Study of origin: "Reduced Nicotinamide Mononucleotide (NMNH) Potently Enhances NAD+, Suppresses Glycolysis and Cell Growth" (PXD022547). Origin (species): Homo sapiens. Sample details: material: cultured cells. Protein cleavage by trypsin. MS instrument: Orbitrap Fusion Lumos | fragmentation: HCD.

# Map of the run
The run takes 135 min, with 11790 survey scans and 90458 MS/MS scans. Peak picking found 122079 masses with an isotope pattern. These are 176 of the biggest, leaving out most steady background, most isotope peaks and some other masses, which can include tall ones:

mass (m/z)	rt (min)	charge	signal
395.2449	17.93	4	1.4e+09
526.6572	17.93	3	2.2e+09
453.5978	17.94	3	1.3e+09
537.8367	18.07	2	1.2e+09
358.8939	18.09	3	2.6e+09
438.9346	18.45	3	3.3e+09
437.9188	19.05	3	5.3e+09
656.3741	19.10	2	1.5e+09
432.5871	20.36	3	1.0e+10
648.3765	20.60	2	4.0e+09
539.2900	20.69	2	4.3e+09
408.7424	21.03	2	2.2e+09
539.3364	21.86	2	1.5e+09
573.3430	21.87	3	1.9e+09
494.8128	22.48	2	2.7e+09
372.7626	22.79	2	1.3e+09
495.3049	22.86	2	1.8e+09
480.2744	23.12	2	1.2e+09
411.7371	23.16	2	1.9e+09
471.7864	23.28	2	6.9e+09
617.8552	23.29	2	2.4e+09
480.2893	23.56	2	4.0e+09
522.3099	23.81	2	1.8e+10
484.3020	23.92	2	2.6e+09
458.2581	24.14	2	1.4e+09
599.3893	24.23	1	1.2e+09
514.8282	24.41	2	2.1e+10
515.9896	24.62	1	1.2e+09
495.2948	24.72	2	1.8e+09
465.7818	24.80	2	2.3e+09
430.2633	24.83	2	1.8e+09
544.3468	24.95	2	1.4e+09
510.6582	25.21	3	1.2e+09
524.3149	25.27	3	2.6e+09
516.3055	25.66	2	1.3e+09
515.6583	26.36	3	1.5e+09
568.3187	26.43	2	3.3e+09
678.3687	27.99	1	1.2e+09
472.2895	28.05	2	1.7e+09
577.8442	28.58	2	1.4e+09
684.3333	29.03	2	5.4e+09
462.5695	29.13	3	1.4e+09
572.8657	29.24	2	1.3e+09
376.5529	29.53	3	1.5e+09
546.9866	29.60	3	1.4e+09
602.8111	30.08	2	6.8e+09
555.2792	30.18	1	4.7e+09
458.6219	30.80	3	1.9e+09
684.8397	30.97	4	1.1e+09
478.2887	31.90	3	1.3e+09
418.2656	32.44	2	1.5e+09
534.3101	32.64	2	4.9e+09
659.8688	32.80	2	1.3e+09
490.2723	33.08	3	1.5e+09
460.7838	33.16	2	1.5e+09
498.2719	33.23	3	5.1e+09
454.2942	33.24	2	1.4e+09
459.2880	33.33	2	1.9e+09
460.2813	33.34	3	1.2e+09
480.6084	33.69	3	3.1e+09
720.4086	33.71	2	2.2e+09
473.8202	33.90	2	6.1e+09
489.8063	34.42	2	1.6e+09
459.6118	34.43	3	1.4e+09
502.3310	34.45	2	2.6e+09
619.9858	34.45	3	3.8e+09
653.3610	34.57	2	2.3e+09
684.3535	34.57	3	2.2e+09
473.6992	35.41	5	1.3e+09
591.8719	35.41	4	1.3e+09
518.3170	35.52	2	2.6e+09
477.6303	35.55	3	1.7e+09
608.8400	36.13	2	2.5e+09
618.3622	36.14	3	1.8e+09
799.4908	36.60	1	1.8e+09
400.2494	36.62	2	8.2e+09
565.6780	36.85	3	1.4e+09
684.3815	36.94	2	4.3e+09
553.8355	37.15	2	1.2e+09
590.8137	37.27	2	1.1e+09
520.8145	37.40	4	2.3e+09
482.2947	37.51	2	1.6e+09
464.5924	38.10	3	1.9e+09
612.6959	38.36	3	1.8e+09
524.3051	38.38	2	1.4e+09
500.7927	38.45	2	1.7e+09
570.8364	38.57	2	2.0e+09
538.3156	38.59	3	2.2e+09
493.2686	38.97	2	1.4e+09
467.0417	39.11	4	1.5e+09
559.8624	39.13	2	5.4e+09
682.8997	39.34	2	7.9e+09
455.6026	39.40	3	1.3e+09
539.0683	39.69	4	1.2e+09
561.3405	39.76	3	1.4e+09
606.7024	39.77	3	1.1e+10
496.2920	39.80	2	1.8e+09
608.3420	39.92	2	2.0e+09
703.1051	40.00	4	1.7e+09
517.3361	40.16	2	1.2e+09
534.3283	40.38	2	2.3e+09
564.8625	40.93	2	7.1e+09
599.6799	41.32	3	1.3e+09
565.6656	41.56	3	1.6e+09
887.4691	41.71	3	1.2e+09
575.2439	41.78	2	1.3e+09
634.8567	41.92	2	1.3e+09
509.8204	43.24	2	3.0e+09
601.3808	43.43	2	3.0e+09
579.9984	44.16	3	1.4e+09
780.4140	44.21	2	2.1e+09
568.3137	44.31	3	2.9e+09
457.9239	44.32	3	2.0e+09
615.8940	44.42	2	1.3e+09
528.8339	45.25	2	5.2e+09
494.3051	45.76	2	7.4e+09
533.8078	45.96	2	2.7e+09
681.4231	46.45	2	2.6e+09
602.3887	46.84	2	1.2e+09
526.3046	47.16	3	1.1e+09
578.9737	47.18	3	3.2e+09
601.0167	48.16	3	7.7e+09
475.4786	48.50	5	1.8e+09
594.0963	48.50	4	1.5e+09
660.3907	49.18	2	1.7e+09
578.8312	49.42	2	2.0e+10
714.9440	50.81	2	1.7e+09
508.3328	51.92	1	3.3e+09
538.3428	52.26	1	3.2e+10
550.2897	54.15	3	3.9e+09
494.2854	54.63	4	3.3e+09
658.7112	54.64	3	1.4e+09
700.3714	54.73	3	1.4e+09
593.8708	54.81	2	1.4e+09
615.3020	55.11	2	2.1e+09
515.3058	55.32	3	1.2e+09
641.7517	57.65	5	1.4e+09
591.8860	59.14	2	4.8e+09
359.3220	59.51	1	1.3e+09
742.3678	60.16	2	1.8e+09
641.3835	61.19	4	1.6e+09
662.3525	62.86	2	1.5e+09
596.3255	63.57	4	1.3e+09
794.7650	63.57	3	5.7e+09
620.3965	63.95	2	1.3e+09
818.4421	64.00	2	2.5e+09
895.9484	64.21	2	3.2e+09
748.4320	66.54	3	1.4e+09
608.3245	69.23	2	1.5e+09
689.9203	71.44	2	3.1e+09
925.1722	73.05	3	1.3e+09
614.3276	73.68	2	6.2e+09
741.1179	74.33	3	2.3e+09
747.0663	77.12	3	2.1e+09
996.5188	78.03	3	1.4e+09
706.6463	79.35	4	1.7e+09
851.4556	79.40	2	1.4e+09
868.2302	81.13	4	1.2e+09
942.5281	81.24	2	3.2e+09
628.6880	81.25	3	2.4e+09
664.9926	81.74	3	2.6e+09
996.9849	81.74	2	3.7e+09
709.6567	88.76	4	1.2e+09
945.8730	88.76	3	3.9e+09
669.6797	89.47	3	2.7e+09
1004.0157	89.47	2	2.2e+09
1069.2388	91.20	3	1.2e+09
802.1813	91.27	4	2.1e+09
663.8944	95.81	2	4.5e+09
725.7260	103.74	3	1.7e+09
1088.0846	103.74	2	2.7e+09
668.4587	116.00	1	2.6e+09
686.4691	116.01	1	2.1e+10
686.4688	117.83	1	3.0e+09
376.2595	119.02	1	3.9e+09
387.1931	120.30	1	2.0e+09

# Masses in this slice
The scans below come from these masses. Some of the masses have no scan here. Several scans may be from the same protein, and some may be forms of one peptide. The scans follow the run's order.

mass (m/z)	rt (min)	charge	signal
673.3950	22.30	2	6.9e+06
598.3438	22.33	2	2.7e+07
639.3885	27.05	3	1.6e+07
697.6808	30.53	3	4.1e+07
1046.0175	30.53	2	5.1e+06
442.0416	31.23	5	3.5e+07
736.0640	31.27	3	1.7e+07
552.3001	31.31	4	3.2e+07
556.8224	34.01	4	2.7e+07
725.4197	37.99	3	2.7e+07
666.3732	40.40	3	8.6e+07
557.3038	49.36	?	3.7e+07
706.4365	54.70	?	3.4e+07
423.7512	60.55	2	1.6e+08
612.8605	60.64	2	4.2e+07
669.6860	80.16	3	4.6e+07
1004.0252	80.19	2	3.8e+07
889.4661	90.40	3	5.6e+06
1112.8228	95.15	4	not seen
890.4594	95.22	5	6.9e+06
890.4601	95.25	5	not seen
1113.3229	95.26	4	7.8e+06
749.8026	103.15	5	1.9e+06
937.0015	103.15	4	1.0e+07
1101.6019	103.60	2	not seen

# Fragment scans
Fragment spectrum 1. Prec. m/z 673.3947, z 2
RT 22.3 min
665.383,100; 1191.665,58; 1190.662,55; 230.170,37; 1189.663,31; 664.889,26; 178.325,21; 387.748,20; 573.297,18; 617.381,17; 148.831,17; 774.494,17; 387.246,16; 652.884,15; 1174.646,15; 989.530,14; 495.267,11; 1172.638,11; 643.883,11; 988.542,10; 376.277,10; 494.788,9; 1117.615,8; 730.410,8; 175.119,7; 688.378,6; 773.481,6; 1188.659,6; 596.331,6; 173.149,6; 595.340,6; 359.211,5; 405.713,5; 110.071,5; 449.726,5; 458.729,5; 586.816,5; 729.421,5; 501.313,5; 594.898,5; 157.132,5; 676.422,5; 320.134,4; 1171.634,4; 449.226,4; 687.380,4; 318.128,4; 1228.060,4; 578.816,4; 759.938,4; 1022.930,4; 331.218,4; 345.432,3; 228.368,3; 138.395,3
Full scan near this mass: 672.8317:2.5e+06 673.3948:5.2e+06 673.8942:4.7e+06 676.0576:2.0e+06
Best candidate: [+229.1629]-EVDRPGSK[+229.1629]
Est. probability: 50%
Not ruled out: another sequence or form, 50%
Identified fragments:
tag ion: 230.170
a1: 331.218
b1: 359.211
y1: 376.277
y5 2+: 387.246
y4: 617.381
p-NH3 2+: 664.889
b4: 729.421
y5: 773.481

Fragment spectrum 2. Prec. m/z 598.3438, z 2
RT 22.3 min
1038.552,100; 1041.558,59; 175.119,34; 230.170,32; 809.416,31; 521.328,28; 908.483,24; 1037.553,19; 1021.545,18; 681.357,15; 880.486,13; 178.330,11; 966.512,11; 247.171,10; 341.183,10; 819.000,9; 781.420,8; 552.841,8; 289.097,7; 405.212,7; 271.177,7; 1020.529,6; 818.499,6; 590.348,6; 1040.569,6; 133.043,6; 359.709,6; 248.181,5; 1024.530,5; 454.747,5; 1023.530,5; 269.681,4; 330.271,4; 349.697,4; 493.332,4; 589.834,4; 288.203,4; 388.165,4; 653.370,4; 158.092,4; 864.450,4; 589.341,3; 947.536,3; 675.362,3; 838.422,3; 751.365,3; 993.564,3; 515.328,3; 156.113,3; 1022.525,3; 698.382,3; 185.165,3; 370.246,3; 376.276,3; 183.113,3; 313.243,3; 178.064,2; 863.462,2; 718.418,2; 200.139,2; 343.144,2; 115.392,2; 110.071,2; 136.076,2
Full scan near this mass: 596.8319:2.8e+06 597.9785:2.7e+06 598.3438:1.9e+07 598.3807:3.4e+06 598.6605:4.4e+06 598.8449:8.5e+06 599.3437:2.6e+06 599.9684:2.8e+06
Best candidate: K[+229.1629]YC[+57.0215]QVIR
Est. probability: 75%
Not ruled out: another sequence or form, 25%
Identified fragments:
immonium C(cam): 133.043
immonium Y: 136.076
y1-NH3: 158.092
y1: 175.119
tag ion: 230.170
y2-NH3: 271.177
y2: 288.203
a1: 330.271
y3-NH3: 370.246
internal-C[+57.0215]QV: 388.165
b4 2+: 405.212
b5 2+: 454.747
a2: 493.332
y4: 515.328
b2: 521.328
p-H2O 2+: 589.341
p-NH3 2+: 589.834
y5: 675.362
b3: 681.357
a4: 781.420
b4: 809.416
y6: 838.422
a5: 880.486
b5: 908.483

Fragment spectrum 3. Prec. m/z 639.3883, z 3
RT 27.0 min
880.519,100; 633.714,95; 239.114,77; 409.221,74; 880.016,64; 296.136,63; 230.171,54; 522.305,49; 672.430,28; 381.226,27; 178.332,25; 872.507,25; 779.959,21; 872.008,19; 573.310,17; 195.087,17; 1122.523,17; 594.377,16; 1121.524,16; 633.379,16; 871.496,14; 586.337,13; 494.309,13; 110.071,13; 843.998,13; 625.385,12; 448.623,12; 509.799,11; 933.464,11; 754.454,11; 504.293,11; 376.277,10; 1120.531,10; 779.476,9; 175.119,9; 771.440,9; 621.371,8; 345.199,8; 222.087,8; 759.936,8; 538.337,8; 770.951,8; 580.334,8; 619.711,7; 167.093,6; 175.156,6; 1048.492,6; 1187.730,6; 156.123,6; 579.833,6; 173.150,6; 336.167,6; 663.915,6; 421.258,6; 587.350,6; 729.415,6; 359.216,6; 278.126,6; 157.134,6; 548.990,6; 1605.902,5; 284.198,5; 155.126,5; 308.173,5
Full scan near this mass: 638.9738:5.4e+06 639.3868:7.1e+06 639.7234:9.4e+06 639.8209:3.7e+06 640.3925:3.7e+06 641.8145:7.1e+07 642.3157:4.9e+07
Best candidate: [+229.1629]-EVDRPGSK[+229.1629]VNK[+229.1629]
Est. probability: 90%
Not ruled out: none
Identified fragments:
tag ion: 230.171
b1: 359.216
y1: 376.277
y8 3+: 448.623
b3: 573.310
y7 2+: 594.377
p-H2O 3+: 633.379
p-NH3 3+: 633.714
y8-NH3 2+: 663.915
y8 2+: 672.430
b4: 729.415
b10 2+: 770.951
y10 2+: 779.476
y7: 1187.730

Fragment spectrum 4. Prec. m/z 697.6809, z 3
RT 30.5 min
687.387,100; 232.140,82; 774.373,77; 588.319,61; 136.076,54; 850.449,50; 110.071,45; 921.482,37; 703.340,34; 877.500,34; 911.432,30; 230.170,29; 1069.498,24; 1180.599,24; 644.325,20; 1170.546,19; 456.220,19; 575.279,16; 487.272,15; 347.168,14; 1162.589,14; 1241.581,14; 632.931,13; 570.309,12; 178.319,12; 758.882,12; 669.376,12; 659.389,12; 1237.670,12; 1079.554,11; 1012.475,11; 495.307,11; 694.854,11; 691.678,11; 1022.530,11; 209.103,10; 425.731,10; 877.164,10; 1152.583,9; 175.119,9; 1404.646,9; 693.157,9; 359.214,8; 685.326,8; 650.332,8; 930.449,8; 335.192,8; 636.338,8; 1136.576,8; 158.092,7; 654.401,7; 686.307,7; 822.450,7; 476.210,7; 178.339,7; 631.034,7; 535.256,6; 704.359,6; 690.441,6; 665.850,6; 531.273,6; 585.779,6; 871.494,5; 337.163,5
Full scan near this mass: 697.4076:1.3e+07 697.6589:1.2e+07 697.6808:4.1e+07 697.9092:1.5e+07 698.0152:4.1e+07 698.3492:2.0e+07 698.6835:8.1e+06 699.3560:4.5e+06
Best candidate: [+229.1629]-EGATVYATGTHAQVEDGR
Est. probability: 99%
Not ruled out: none
Identified fragments:
immonium H: 110.071
immonium Y: 136.076
y1-NH3: 158.092
y1: 175.119
internal-HA: 209.103
tag ion: 230.170
y2: 232.140
internal-HAQ: 337.163
y3: 347.168
b1: 359.214
y8 2+: 456.220
y4: 476.210
b3: 487.272
y10 2+: 535.256
b4-H2O: 570.309
y5: 575.279
y11 2+: 585.779
b4: 588.319
b11-H2O 2+: 650.332
a5: 659.389
b5-H2O: 669.376
y6-H2O: 685.326
y6-NH3: 686.307
b5: 687.387
p-H2O 3+: 691.678
b12 2+: 694.854
y6: 703.340
b13 2+: 758.882
y7: 774.373
a6: 822.450
b6: 850.449
y8: 911.432
b7: 921.482
b16 2+: 930.449
y9: 1012.475
b8: 1022.530
y10: 1069.498
b9: 1079.554
b10-H2O: 1162.589
y11: 1170.546
b10: 1180.599
y12: 1241.581
y13: 1404.646

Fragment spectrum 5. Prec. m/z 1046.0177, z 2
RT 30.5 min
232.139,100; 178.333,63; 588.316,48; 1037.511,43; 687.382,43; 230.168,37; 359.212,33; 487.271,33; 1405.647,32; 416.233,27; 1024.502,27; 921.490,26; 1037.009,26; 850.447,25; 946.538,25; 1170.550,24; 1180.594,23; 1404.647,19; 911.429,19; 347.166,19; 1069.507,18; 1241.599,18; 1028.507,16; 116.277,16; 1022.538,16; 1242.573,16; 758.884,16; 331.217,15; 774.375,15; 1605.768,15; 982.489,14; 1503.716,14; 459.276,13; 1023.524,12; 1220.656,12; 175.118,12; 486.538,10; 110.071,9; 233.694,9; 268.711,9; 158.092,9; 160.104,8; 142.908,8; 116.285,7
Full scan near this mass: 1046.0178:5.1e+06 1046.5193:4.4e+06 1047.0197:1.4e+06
Same neutral mass as scan 4, in a different charge state and at about the same time. Shared peaks include scan 4's y2, y3, y7, y8, y10, y11, y12 and y13.
Best candidate: [+229.1629]-EGATVYATGTHAQVEDGR
Est. probability: 99%
Not ruled out: none
Identified fragments:
immonium H: 110.071
y1-NH3: 158.092
y1: 175.118
tag ion: 230.168
y2: 232.139
a1: 331.217
y3: 347.166
b1: 359.212
b2: 416.233
a3: 459.276
b3: 487.271
b4: 588.316
b5: 687.382
b13 2+: 758.884
y7: 774.375
b6: 850.447
y8: 911.429
b7: 921.490
b8: 1022.538
p-H2O 2+: 1037.009
p-NH3 2+: 1037.511
y10: 1069.507
y11: 1170.550
b10: 1180.594
y12: 1241.599
y13: 1404.647
y13 iso1: 1405.647
y14: 1503.716

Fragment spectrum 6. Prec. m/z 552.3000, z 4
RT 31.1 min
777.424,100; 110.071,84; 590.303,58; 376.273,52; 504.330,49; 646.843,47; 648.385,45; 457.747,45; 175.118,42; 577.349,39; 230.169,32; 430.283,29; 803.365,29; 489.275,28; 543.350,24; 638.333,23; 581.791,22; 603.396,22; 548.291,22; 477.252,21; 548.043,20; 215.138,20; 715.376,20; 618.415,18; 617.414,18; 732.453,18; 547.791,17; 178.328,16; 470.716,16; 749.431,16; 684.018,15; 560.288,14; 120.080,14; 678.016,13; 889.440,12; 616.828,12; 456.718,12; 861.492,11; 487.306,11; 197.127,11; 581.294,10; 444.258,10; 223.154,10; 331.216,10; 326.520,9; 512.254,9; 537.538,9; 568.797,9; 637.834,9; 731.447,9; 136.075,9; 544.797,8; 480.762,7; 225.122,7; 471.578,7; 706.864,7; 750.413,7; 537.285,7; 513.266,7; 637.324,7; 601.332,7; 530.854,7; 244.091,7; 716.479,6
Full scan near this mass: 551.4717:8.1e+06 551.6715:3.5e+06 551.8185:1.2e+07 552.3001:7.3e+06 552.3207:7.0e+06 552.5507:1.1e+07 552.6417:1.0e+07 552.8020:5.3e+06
Best candidate: [+229.1629]-TVFAEHISDEC[+57.0215]K[+229.1629]RR
Est. probability: 99%
Not ruled out: none
Identified fragments:
immonium H: 110.071
immonium F: 120.080
y1: 175.118
tag ion: 230.169
y5 3+: 326.520
b1: 331.216
b2: 430.283
b6 2+: 457.747
y9 3+: 477.252
y5-NH3 2+: 480.762
y5 2+: 489.275
p-H2O 4+: 547.791
p-NH3 4+: 548.043
p-NH3 4+ iso1: 548.291
b3: 577.349
y7-H2O 2+: 581.294
y7-NH3 2+: 581.791
y7 2+: 590.303
y8-H2O 2+: 637.834
y8-NH3 2+: 638.333
y8 2+: 646.843
b4: 648.385
b13 3+: 678.016
y9-NH3 2+: 706.864
y9 2+: 715.376
a5: 749.431
b5: 777.424

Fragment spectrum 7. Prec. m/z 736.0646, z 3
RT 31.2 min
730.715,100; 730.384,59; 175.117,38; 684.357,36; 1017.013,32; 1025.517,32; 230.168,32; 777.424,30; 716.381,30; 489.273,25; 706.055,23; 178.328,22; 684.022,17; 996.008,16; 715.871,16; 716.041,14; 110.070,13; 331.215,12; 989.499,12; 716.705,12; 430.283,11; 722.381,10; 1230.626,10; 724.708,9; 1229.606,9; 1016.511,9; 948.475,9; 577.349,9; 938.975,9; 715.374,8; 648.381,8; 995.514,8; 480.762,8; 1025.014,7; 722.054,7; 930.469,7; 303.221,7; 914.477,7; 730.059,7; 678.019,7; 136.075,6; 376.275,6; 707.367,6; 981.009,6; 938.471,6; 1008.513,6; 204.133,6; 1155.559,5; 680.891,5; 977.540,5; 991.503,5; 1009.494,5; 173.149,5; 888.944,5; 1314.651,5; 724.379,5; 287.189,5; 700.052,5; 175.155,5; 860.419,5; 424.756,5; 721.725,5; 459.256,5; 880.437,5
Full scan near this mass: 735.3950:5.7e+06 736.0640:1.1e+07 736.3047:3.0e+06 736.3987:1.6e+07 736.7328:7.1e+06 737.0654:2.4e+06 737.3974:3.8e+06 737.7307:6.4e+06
Same neutral mass as scan 6, in a different charge state and at about the same time. The peaks in common include that scan's b1, b2, b3, b4, b5, y1, y5 2+ and y9 2+.
Best candidate: [+229.1629]-TVFAEHISDEC[+57.0215]K[+229.1629]RR
Est. probability: 99%
Not ruled out: none
Identified fragments:
immonium H: 110.070
y1: 175.117
tag ion: 230.168
a1: 303.221
b1: 331.215
y4 2+: 424.756
b2: 430.283
y5-NH3 2+: 480.762
y5 2+: 489.273
b3: 577.349
b4: 648.381
y9 2+: 715.374
p-H2O 3+: 730.059
p-NH3 3+: 730.384
p-NH3 3+ iso1: 730.715
b5: 777.424
y12-NH3 2+: 880.437
y12 2+: 888.944
b6: 914.477
b12 2+: 938.471
b12 2+ iso1: 938.975
y5: 977.540
b9: 1229.606

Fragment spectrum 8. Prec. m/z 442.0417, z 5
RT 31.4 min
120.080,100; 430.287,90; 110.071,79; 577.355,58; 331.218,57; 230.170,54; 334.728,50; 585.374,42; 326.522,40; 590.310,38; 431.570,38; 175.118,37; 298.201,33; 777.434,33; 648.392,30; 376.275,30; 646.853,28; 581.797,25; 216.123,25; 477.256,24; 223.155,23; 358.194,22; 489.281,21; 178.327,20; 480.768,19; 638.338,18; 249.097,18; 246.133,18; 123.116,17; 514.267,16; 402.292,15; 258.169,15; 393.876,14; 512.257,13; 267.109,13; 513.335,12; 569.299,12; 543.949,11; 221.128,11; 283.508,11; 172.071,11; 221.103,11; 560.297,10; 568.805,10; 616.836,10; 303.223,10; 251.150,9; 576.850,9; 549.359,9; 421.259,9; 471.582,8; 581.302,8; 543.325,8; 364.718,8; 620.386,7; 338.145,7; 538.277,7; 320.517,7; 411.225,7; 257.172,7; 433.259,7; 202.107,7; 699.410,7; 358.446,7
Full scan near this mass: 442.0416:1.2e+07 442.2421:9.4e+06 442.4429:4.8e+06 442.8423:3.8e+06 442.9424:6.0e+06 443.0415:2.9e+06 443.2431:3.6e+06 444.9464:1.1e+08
The same neutral mass as scan 7, at another charge and at about the same time. The peaks in common include scan 7's b1, b2, b3, b4, b5, y1 and y5 2+.
Best candidate: [+229.1629]-TVFAEHISDEC[+57.0215]K[+229.1629]RR
Est. probability: 98%
Not ruled out: none
Identified fragments:
immonium H: 110.071
immonium F: 120.080
y1: 175.118
internal-HI-CO: 223.155
tag ion: 230.170
internal-EH-H2O: 249.097
internal-HI: 251.150
internal-EH: 267.109
y4 3+: 283.508
a1: 303.223
y5 3+: 326.522
b1: 331.218
internal-AEH: 338.145
y7 3+: 393.876
a2: 402.292
b2: 430.287
y8 3+: 431.570
y9 3+: 477.256
y5-NH3 2+: 480.768
y5 2+: 489.281
y6-NH3 2+: 538.277
y11 3+: 543.949
a3: 549.359
b3: 577.355
y7-H2O 2+: 581.302
y7-NH3 2+: 581.797
y7 2+: 590.310
y8-NH3 2+: 638.338
y8 2+: 646.853
b4: 648.392
b5: 777.434

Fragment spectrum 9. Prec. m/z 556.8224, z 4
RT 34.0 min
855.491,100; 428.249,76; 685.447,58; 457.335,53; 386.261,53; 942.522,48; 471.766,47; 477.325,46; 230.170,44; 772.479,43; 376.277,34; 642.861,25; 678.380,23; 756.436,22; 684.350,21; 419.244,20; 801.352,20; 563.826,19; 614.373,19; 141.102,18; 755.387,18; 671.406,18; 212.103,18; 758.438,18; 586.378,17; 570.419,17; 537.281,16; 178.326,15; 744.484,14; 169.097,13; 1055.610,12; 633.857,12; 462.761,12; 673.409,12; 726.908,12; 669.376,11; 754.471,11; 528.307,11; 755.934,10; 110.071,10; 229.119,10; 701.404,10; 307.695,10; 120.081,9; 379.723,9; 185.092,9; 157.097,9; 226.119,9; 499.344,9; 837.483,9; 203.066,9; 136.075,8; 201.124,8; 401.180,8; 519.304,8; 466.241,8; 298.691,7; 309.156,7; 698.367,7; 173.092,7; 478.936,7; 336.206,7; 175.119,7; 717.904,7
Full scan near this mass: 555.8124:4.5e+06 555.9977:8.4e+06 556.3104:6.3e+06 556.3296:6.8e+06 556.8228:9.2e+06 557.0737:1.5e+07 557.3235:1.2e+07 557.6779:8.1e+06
Best candidate: VK[+229.1629]LDSPAGTALSPSGHTK[+229.1629]
Est. probability: 99%
Not ruled out: none
Identified fragments:
immonium H: 110.071
internal-PA-CO: 141.102
internal-SP-CO: 157.097
internal-PA: 169.097
internal-TA: 173.092
internal-SP: 185.092
internal-LS: 201.124
internal-DS: 203.066
internal-PAG: 226.119
internal-LD: 229.119
tag ion: 230.170
y3-H2O 2+: 298.691
y3 2+: 307.695
y4 2+: 336.206
y1: 376.277
y5 2+: 379.723
y6-H2O 2+: 419.244
y6 2+: 428.249
b2: 457.335
y7-H2O 2+: 462.761
y7 2+: 471.766
y2: 477.325
y8-H2O 2+: 519.304
y8 2+: 528.307
y9 2+: 563.826
b3: 570.419
internal-K[+229.1629]LD: 586.378
y11-H2O 2+: 633.857
y11 2+: 642.861
y12-H2O 2+: 669.376
y4: 671.406
internal-K[+229.1629]LDS: 673.409
y12 2+: 678.380
b4: 685.447
y13-H2O 2+: 717.904
y13 2+: 726.908
a5: 744.484
b5-H2O: 754.471
y5: 758.438
b5: 772.479
y6-H2O: 837.483
y6: 855.491
y7: 942.522
y8: 1055.610

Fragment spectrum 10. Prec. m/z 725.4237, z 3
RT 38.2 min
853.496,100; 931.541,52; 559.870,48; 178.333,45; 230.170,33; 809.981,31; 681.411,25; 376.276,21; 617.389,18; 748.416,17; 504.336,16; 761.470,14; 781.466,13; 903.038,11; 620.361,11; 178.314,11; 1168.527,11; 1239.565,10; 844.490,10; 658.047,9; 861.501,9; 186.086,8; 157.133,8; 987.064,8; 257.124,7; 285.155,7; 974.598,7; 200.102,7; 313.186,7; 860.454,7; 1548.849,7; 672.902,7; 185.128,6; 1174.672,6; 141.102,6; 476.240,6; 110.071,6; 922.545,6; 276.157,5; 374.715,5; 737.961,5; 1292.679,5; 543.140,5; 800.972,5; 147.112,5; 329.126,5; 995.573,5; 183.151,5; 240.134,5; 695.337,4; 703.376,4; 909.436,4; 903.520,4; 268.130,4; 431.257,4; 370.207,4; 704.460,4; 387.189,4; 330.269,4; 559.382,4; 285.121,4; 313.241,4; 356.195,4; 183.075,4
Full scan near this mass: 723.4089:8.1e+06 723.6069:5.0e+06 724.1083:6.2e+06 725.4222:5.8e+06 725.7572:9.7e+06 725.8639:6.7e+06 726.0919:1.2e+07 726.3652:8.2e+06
Best candidate: IAQGVSGSIQDK[+229.1629]GSIQK[+229.1629]
Est. probability: 99%
Not ruled out: none
Identified fragments:
a2: 157.133
b2: 185.128
internal-QG: 186.086
internal-AQ: 200.102
tag ion: 230.170
internal-AQG: 257.124
internal-QGV: 285.155
b3: 313.186
internal-AQGV: 356.195
b4: 370.207
y1: 376.276
y2: 504.336
y6 2+: 559.870
y7 2+: 617.389
y8-NH3 2+: 672.902
y8 2+: 681.411
y4: 704.460
y9 2+: 737.961
y5: 761.470
y10 2+: 781.466
y11-H2O 2+: 800.972
y11 2+: 809.981
y12-H2O 2+: 844.490
y12 2+: 853.496
y13 2+: 903.038
y14-H2O 2+: 922.545
y14 2+: 931.541
y15-NH3 2+: 987.064
y15 2+: 995.573

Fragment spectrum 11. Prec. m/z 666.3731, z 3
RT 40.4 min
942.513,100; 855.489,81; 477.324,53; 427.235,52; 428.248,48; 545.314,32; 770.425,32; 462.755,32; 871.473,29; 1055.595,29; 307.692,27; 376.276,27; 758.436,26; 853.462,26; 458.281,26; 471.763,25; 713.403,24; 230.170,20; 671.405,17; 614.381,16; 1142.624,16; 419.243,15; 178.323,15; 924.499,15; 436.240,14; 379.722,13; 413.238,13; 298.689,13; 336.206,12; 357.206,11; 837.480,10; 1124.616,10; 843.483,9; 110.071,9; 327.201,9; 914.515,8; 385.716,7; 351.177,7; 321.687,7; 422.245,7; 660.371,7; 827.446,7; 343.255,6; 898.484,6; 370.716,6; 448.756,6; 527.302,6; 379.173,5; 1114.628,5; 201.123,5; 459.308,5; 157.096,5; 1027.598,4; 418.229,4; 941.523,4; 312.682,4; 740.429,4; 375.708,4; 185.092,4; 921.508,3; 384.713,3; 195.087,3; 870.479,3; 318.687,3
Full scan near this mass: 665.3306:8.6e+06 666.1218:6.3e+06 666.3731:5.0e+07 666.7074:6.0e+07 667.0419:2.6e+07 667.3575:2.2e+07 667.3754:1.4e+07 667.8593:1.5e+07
Relative to scan 9, the neutral mass is about 227.16 Da lighter. The peaks in common include scan 9's y3 2+, y4, y4 2+, y5, y5 2+, y6, y6 2+ and y7 2+. Moved by the same mass: scan 9's b3 to 343.255 (b1 here), b4 to 458.281 (b2 here), b5 to 545.314 (b3 here).
Best candidate: [+229.1629]-LDSPAGTALSPSGHTK[+229.1629]
Est. probability: 99%
Not ruled out: none
Identified fragments:
immonium H: 110.071
internal-SP-CO: 157.096
internal-SP: 185.092
internal-GH: 195.087
internal-LS: 201.123
tag ion: 230.170
y3-H2O 2+: 298.689
y3 2+: 307.692
y4-H2O 2+: 327.201
y4 2+: 336.206
b1: 343.255
y5-H2O 2+: 370.716
y1: 376.276
internal-PSGH: 379.173
y5 2+: 379.722
y6-H2O 2+: 419.243
y6 2+: 428.248
b2: 458.281
y7-H2O 2+: 462.755
y7 2+: 471.763
y2: 477.324
b3-H2O: 527.302
b3: 545.314
y3: 614.381
p-H2O 3+: 660.371
y4: 671.405
b5: 713.403
y5-H2O: 740.429
y5: 758.436
b6: 770.425
y6-H2O: 837.480
a7: 843.483
b7-H2O: 853.462
y6: 855.489
b7: 871.473
a8: 914.515
b8-H2O: 924.499
b8: 942.513
a9: 1027.598
b9: 1055.595
a10: 1114.628
b10-H2O: 1124.616
b10: 1142.624

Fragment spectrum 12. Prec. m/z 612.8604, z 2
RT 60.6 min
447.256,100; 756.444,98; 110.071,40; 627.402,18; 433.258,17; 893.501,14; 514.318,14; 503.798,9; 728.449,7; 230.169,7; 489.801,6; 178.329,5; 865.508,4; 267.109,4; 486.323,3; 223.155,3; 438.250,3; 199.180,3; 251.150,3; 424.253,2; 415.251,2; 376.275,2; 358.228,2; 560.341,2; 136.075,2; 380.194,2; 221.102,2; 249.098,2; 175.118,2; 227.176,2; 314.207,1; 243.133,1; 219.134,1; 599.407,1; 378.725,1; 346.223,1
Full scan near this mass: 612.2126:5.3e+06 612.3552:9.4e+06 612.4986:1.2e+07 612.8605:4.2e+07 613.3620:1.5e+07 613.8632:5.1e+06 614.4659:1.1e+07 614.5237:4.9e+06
Best candidate: [+229.1629]-QGVLEHILS
Est. probability: 99%
Not ruled out: none
Identified fragments:
immonium H: 110.071
internal-IL-CO: 199.180
y2: 219.134
internal-HI-CO: 223.155
internal-IL: 227.176
tag ion: 230.169
internal-LE: 243.133
internal-EH-H2O: 249.098
internal-HI: 251.150
internal-EH: 267.109
y3-H2O: 314.207
b1: 358.228
internal-LEH: 380.194
b2: 415.251
b6-H2O 2+: 438.250
b6 2+: 447.256
a3: 486.323
b7 2+: 503.798
b3: 514.318
b8 2+: 560.341
a4: 599.407
b4: 627.402
a5: 728.449
b5: 756.444
a6: 865.508
b6: 893.501

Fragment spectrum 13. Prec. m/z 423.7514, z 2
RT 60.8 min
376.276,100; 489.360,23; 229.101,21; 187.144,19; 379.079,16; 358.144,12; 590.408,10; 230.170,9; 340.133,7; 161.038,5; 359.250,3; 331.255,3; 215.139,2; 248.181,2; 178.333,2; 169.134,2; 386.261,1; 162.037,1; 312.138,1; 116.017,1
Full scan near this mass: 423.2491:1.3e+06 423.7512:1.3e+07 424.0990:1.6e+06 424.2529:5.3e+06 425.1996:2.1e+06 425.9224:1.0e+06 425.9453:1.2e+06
Best candidate: no confident match

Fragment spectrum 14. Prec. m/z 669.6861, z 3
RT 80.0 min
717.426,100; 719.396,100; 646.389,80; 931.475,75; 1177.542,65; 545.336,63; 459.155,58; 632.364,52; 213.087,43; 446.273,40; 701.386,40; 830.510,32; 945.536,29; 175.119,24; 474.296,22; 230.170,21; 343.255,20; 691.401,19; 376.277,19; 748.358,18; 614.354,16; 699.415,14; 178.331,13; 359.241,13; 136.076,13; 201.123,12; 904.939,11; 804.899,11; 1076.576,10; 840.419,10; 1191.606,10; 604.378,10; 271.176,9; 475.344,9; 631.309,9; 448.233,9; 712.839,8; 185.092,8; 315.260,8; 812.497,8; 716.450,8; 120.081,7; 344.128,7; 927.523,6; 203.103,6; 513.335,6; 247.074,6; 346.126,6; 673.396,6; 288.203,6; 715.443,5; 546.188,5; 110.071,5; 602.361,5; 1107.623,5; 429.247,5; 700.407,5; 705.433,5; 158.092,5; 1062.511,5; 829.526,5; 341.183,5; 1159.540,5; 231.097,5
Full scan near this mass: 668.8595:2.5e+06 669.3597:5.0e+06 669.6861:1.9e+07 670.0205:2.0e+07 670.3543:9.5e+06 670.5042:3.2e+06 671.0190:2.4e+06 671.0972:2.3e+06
Best candidate: [+229.1629]-IMASSPDMDLATVSALR
Est. probability: 99%
Not ruled out: none
Identified fragments:
y1-NH3: 158.092
y1: 175.119
internal-SP: 185.092
internal-TV: 201.123
internal-PD: 213.087
tag ion: 230.170
internal-DM: 247.074
y2-NH3: 271.176
y2: 288.203
a1: 315.260
b1: 343.255
internal-PDM: 344.128
y3: 359.241
y4-NH3: 429.247
y4: 446.273
internal-PDMD: 459.155
b2: 474.296
b3: 545.336
b4-H2O: 614.354
b4: 632.364
y6: 646.389
a5: 691.401
y7-H2O: 699.415
b5-H2O: 701.386
y7: 717.426
b5: 719.396
y8-H2O: 812.497
y8: 830.510
y9-H2O: 927.523
b7: 931.475
y9: 945.536
b8: 1062.511
y10: 1076.576
b9-H2O: 1159.540
b9: 1177.542
y11: 1191.606

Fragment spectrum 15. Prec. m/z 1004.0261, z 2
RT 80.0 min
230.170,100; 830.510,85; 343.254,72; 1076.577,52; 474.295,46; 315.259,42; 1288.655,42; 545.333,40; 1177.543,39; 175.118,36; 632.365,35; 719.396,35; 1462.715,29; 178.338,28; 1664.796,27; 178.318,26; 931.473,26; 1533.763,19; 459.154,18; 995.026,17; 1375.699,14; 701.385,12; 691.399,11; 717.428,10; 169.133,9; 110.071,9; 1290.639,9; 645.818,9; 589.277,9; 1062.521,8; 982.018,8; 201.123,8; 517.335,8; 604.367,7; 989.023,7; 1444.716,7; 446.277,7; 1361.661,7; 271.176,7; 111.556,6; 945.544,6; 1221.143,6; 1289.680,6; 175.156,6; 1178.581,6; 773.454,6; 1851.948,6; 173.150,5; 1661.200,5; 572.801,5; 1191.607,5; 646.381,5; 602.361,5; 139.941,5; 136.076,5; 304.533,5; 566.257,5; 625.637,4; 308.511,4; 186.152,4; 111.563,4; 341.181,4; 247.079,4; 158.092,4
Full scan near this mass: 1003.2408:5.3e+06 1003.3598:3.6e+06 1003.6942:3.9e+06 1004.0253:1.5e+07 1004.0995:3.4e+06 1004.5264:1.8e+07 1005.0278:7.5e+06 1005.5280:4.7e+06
Same neutral mass as scan 14, at another charge and at about the same time. The peaks in common include that scan's y1, y4, y6, y7, y8, y9, y10 and y11.
Best candidate: [+229.1629]-IMASSPDMDLATVSALR
Est. probability: 99%
Not ruled out: none
Identified fragments:
y1-NH3: 158.092
y1: 175.118
internal-TV: 201.123
tag ion: 230.170
y2-NH3: 271.176
a1: 315.259
b1: 343.254
y4: 446.277
internal-PDMD: 459.154
b2: 474.295
a3: 517.335
b3: 545.333
a4: 604.367
b4: 632.365
y6: 646.381
a5: 691.399
b5-H2O: 701.385
y7: 717.428
b5: 719.396
y8: 830.510
b7: 931.473
y9: 945.544
p-H2O 2+: 995.026
b8: 1062.521
y10: 1076.577
b9: 1177.543
y11: 1191.607
y12: 1288.655
b10: 1290.639
b11: 1361.661
y13: 1375.699
b12-H2O: 1444.716
b12: 1462.715
y15: 1533.763
y16: 1664.796

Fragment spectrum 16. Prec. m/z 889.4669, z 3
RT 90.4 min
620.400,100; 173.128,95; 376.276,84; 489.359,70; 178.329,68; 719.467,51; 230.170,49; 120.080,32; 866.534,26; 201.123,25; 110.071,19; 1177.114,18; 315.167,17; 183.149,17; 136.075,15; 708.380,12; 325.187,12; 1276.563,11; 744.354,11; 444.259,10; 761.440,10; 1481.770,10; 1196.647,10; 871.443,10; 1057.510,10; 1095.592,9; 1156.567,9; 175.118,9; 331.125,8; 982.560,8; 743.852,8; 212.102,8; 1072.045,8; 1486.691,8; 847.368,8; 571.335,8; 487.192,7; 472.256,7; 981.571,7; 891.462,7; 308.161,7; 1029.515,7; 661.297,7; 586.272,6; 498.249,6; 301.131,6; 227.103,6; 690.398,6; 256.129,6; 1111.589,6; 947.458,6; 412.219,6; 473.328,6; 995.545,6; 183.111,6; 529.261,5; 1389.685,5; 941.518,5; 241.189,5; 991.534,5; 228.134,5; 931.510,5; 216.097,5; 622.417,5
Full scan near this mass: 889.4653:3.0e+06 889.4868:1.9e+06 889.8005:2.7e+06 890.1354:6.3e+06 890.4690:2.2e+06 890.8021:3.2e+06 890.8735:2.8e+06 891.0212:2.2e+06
Best candidate: SINPLGGFVHYGEVTNDFVMLK[+229.1629]
Est. probability: 99%
Not ruled out: none
Identified fragments:
immonium H: 110.071
immonium F: 120.080
immonium Y: 136.075
a2: 173.128
b2-H2O: 183.111
b2: 201.123
internal-NP: 212.102
internal-TN: 216.097
internal-IN: 228.134
tag ion: 230.170
internal-HY: 301.131
b3: 315.167
internal-INP: 325.187
internal-TND: 331.125
y1: 376.276
b4: 412.219
internal-PLGGF: 472.256
internal-HYGE: 487.192
y2: 489.359
y3: 620.400
y4: 719.467
y5: 866.534
y13 2+: 891.462
y6: 981.571
y7: 1095.592
y8: 1196.647
y11: 1481.770

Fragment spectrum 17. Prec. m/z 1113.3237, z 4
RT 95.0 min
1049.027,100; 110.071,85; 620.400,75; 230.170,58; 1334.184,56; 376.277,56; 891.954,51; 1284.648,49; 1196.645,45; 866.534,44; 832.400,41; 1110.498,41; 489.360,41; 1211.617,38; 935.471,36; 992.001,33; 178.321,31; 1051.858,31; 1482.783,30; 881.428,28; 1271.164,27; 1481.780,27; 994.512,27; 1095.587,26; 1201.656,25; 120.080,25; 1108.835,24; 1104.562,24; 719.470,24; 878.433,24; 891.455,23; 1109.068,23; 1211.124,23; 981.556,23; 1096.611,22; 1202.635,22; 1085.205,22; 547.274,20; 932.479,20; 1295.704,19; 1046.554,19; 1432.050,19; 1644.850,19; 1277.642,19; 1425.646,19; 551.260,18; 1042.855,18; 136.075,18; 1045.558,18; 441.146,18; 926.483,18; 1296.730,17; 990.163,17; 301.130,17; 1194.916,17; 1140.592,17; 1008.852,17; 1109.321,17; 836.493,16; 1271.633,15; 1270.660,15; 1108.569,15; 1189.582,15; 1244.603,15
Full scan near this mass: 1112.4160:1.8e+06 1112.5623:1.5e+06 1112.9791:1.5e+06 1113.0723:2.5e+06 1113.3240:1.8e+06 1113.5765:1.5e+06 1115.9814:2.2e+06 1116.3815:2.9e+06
Best candidate: [+229.1629]-NNASTDYDLSDK[+229.1629]SINPLGGFVHYGEVTNDFVMLK[+229.1629] picked at isotope +2
Est. probability: 99%
Not ruled out: none
Identified fragments:
immonium H: 110.071
immonium F: 120.080
immonium Y: 136.075
tag ion: 230.170
internal-HY: 301.130
y1: 376.277
y2: 489.360
y3: 620.400
y4: 719.470
b6: 832.400
y5: 866.534
y13 2+: 891.455
b12 2+: 891.954
y14-NH3 2+: 932.479
b13 2+: 935.471
y6: 981.556
b14 2+: 992.001
b24 3+: 1008.852
b15 2+: 1049.027
b25 3+: 1051.858
y7: 1095.587
p-NH3 4+: 1108.569
b8: 1110.498
b29 3+: 1194.916
y8: 1196.645
b19 2+: 1211.124
b19 2+ iso1: 1211.617
b20 2+: 1284.648
y9: 1295.704
b21 2+: 1334.184
b11: 1425.646
y11: 1481.780
y11 iso1: 1482.783
y12: 1644.850

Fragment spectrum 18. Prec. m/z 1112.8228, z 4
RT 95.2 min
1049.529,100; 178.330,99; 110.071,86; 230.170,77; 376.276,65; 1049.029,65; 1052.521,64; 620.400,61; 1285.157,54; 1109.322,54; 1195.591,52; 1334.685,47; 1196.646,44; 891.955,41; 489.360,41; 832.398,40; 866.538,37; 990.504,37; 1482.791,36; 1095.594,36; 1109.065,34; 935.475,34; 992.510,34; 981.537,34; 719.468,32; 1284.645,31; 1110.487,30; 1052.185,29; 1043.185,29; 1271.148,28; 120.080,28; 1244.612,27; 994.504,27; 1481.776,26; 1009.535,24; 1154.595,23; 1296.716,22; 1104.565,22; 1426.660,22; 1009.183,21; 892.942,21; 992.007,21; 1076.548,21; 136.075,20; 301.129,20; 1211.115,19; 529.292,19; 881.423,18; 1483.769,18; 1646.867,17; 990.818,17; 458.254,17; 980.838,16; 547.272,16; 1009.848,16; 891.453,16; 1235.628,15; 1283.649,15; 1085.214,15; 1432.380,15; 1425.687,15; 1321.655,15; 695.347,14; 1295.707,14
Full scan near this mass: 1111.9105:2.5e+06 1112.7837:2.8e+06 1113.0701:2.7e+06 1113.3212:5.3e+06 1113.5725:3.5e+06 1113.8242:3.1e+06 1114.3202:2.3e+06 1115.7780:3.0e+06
Relative to scan 16, this peptide measures about 1781.88 Da heavier. Shared peaks include scan 16's y2, y3, y4, y5, y7, y8, y11 and y13 2+.
Best candidate: [+229.1629]-NNASTDYDLSDK[+229.1629]SINPLGGFVHYGEVTNDFVMLK[+229.1629]
Est. probability: 99%
Not ruled out: none
Identified fragments:
immonium H: 110.071
immonium F: 120.080
immonium Y: 136.075
tag ion: 230.170
y1: 376.276
b2: 458.254
y2: 489.360
b3: 529.292
y3: 620.400
y4: 719.468
b6: 832.398
y5: 866.538
y13 2+: 891.453
b12 2+: 891.955
b13 2+: 935.475
b14 2+: 992.007
b14 2+ iso1: 992.510
b15 2+: 1049.029
b15 2+ iso1: 1049.529
y7: 1095.594
b8: 1110.487
y8: 1196.646
b19 2+: 1211.115
b20 2+: 1284.645
b20 2+ iso1: 1285.157
y9: 1295.707
y11: 1481.776
y11 iso1: 1482.791

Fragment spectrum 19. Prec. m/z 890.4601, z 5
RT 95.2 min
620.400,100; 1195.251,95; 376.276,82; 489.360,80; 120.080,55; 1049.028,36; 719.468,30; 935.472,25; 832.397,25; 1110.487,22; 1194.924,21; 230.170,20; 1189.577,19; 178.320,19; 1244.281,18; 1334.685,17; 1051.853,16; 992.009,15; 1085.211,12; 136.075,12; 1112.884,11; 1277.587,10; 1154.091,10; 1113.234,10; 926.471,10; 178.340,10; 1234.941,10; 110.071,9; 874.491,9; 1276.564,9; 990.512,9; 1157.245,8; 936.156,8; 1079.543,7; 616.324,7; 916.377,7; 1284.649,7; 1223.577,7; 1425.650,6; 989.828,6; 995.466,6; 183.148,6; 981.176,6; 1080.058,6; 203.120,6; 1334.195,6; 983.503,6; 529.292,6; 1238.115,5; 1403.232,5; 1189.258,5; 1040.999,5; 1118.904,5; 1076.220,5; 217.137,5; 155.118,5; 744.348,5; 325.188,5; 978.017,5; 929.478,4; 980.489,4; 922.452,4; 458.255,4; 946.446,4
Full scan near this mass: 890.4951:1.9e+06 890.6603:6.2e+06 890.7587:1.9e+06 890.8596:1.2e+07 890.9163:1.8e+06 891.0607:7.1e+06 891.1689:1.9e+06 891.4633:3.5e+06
Same neutral mass as scan 18, in a different charge state and at about the same time. Shared peaks include scan 18's b13 2+, b14 2+, b15 2+, b20 2+, y1, y2, y3 and y4.
Best candidate: [+229.1629]-NNASTDYDLSDK[+229.1629]SINPLGGFVHYGEVTNDFVMLK[+229.1629]
Est. probability: 99%
Not ruled out: none
Identified fragments:
immonium H: 110.071
immonium F: 120.080
immonium Y: 136.075
tag ion: 230.170
internal-INP: 325.188
y1: 376.276
b2: 458.255
y2: 489.360
b3: 529.292
b4: 616.324
y3: 620.400
y4: 719.468
b6: 832.397
b13-H2O 2+: 926.471
b13 2+: 935.472
b14-NH3 2+: 983.503
b23 3+: 989.828
b14 2+: 992.009
b7: 995.466
b15 2+: 1049.028
b25 3+: 1051.853
b8: 1110.487
b17 2+: 1154.091
b29 3+: 1194.924
b9: 1223.577
b20 2+: 1284.649
b21 2+: 1334.195
b11: 1425.650

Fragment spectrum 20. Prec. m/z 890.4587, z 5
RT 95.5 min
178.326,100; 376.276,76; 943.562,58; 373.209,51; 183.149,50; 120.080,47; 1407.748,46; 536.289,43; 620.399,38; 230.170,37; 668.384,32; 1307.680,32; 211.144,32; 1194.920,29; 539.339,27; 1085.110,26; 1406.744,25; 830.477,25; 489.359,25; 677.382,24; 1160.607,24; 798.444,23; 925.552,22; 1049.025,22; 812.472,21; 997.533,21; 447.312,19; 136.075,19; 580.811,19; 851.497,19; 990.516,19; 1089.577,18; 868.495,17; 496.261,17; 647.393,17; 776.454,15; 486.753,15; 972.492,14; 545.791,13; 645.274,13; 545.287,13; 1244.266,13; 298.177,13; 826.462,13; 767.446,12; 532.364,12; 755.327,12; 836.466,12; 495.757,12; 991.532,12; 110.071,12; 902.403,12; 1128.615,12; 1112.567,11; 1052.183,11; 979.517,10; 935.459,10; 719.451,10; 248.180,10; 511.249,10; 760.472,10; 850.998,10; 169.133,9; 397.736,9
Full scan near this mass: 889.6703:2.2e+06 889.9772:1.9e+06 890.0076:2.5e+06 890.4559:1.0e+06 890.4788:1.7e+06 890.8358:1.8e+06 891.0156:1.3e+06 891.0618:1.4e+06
The same neutral mass as scan 18, in a different charge state and at about the same time. Shared peaks include that scan's b13 2+, b15 2+, y1, y2 and y3.
Best candidate: [+229.1629]-NNASTDYDLSDK[+229.1629]SINPLGGFVHYGEVTNDFVMLK[+229.1629]
Est. probability: 60%
Not ruled out: another sequence or form, 40%
Identified fragments:
immonium H: 110.071
immonium F: 120.080
immonium Y: 136.075
tag ion: 230.170
y1: 376.276
y2: 489.359
y3: 620.399
b13 2+: 935.459
b15 2+: 1049.025
b29 3+: 1194.920
y10-H2O: 1406.744
y10-NH3: 1407.748

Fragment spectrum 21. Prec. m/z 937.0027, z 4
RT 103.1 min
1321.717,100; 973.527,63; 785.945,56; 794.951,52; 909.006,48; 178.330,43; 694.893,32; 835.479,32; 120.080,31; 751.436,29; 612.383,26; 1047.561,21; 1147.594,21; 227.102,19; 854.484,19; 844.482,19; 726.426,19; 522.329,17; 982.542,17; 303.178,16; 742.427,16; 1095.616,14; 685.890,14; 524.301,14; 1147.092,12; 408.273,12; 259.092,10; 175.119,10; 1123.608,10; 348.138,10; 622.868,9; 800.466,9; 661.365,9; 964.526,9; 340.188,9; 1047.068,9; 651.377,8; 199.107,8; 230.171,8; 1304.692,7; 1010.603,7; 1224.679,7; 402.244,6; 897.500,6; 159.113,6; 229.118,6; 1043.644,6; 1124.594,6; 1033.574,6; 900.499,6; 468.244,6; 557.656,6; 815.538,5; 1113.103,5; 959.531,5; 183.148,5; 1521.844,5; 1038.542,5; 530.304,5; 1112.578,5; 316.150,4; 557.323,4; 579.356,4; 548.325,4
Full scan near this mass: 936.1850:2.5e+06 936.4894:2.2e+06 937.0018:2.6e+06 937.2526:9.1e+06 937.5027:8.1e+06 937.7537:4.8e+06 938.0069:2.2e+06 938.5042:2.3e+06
Best candidate: [+229.1629]-K[+229.1629]LDLDNSGSLSVEEFMSLPELQQNPLVQR
Est. probability: 99%
Not ruled out: none
Identified fragments:
immonium F: 120.080
y1: 175.119
internal-PE-CO: 199.107
internal-PE: 227.102
internal-LD: 229.118
tag ion: 230.171
internal-EE: 259.092
y2: 303.178
internal-SVE: 316.150
internal-LPE: 340.188
y3: 402.244
b3 2+: 408.273
internal-PELQ: 468.244
b5 2+: 522.329
b6 2+: 579.356
y5: 612.383
b7 2+: 622.868
b8 2+: 651.377
y11 2+: 661.365
b9-H2O 2+: 685.890
b9 2+: 694.893
y6: 726.426
b10-H2O 2+: 742.427
b10 2+: 751.436
b11-H2O 2+: 785.945
b11 2+: 794.951
b3: 815.538
b12-H2O 2+: 835.479
b12 2+: 844.482
y7: 854.484
b13-NH3 2+: 900.499
b13 2+: 909.006
b14-H2O 2+: 964.526
b14 2+: 973.527
y8: 982.542
b15-NH3 2+: 1038.542
b5: 1043.644
b15 2+: 1047.068
b15 2+ iso1: 1047.561
y9: 1095.616
b16 2+: 1112.578
b17-H2O 2+: 1147.092
b17-NH3 2+: 1147.594
y10: 1224.679
y11-NH3: 1304.692
y11: 1321.717
y13: 1521.844

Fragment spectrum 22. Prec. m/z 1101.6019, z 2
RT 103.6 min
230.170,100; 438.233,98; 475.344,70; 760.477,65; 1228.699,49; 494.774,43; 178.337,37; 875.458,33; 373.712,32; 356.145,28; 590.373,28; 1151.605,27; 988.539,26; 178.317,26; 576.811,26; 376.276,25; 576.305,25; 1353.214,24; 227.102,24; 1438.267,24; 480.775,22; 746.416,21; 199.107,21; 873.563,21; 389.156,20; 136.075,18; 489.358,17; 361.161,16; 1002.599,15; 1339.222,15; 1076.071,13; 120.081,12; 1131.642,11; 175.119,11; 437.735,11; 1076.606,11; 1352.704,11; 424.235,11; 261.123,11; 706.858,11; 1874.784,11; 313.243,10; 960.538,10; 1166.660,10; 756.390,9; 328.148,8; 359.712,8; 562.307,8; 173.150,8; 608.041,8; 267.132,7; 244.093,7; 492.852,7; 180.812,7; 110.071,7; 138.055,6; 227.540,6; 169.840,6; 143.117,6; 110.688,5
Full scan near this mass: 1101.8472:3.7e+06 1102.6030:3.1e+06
Best candidate: no confident match

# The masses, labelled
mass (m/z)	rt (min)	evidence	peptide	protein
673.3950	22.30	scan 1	[+229.1629]-EVDRPGSK[+229.1629] (uncertain)	RPL3, if the peptide is right
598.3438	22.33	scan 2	K[+229.1629]YC[+57.0215]QVIR (uncertain)	RPL3, if the peptide is right
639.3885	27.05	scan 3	[+229.1629]-EVDRPGSK[+229.1629]VNK[+229.1629]	RPL3
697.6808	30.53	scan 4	[+229.1629]-EGATVYATGTHAQVEDGR	PYCR1
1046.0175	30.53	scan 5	[+229.1629]-EGATVYATGTHAQVEDGR	PYCR1
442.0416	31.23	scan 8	[+229.1629]-TVFAEHISDEC[+57.0215]K[+229.1629]RR	RPL3
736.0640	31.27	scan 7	[+229.1629]-TVFAEHISDEC[+57.0215]K[+229.1629]RR	RPL3
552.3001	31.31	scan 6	[+229.1629]-TVFAEHISDEC[+57.0215]K[+229.1629]RR	RPL3
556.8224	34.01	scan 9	VK[+229.1629]LDSPAGTALSPSGHTK[+229.1629]	PYCR1
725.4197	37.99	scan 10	IAQGVSGSIQDK[+229.1629]GSIQK[+229.1629]	IMPDH1
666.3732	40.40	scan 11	[+229.1629]-LDSPAGTALSPSGHTK[+229.1629]	PYCR1
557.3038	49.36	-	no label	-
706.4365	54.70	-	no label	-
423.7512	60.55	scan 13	no label	-
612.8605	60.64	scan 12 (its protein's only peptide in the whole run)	[+229.1629]-QGVLEHILS	GINS1 (rests on one peptide)
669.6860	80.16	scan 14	[+229.1629]-IMASSPDMDLATVSALR	PYCR1
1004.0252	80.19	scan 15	[+229.1629]-IMASSPDMDLATVSALR	PYCR1
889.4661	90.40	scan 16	SINPLGGFVHYGEVTNDFVMLK[+229.1629]	RPL3
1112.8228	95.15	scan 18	[+229.1629]-NNASTDYDLSDK[+229.1629]SINPLGGFVHYGEVTNDFVMLK[+229.1629]	RPL3
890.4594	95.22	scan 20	[+229.1629]-NNASTDYDLSDK[+229.1629]SINPLGGFVHYGEVTNDFVMLK[+229.1629] (uncertain)	RPL3, if the peptide is right
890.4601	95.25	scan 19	[+229.1629]-NNASTDYDLSDK[+229.1629]SINPLGGFVHYGEVTNDFVMLK[+229.1629]	RPL3
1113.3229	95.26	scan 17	[+229.1629]-NNASTDYDLSDK[+229.1629]SINPLGGFVHYGEVTNDFVMLK[+229.1629] picked at isotope +2	RPL3
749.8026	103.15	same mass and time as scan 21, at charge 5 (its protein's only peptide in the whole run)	[+229.1629]-K[+229.1629]LDLDNSGSLSVEEFMSLPELQQNPLVQR	PPP3R1 (rests on one peptide)
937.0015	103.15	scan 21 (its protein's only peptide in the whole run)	[+229.1629]-K[+229.1629]LDLDNSGSLSVEEFMSLPELQQNPLVQR	PPP3R1 (rests on one peptide)
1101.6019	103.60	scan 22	no label	-

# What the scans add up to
- Scans 3, 6, 7, 8, 16, 17, 18 and 19: 4 peptides of Large ribosomal subunit protein uL3 (RPL3, P39023). These scans cover residues 59-69, 104-117 and 301-334 of its 403 residues. Scans 1, 2 and 20 may belong here too.
- Scans 4, 5, 9, 11, 14 and 15: 4 peptides of Pyrroline-5-carboxylate reductase 1, mitochondrial (PYCR1, P32322). These scans cover residues 30-46, 130-147 and 290-307 of its 319 residues.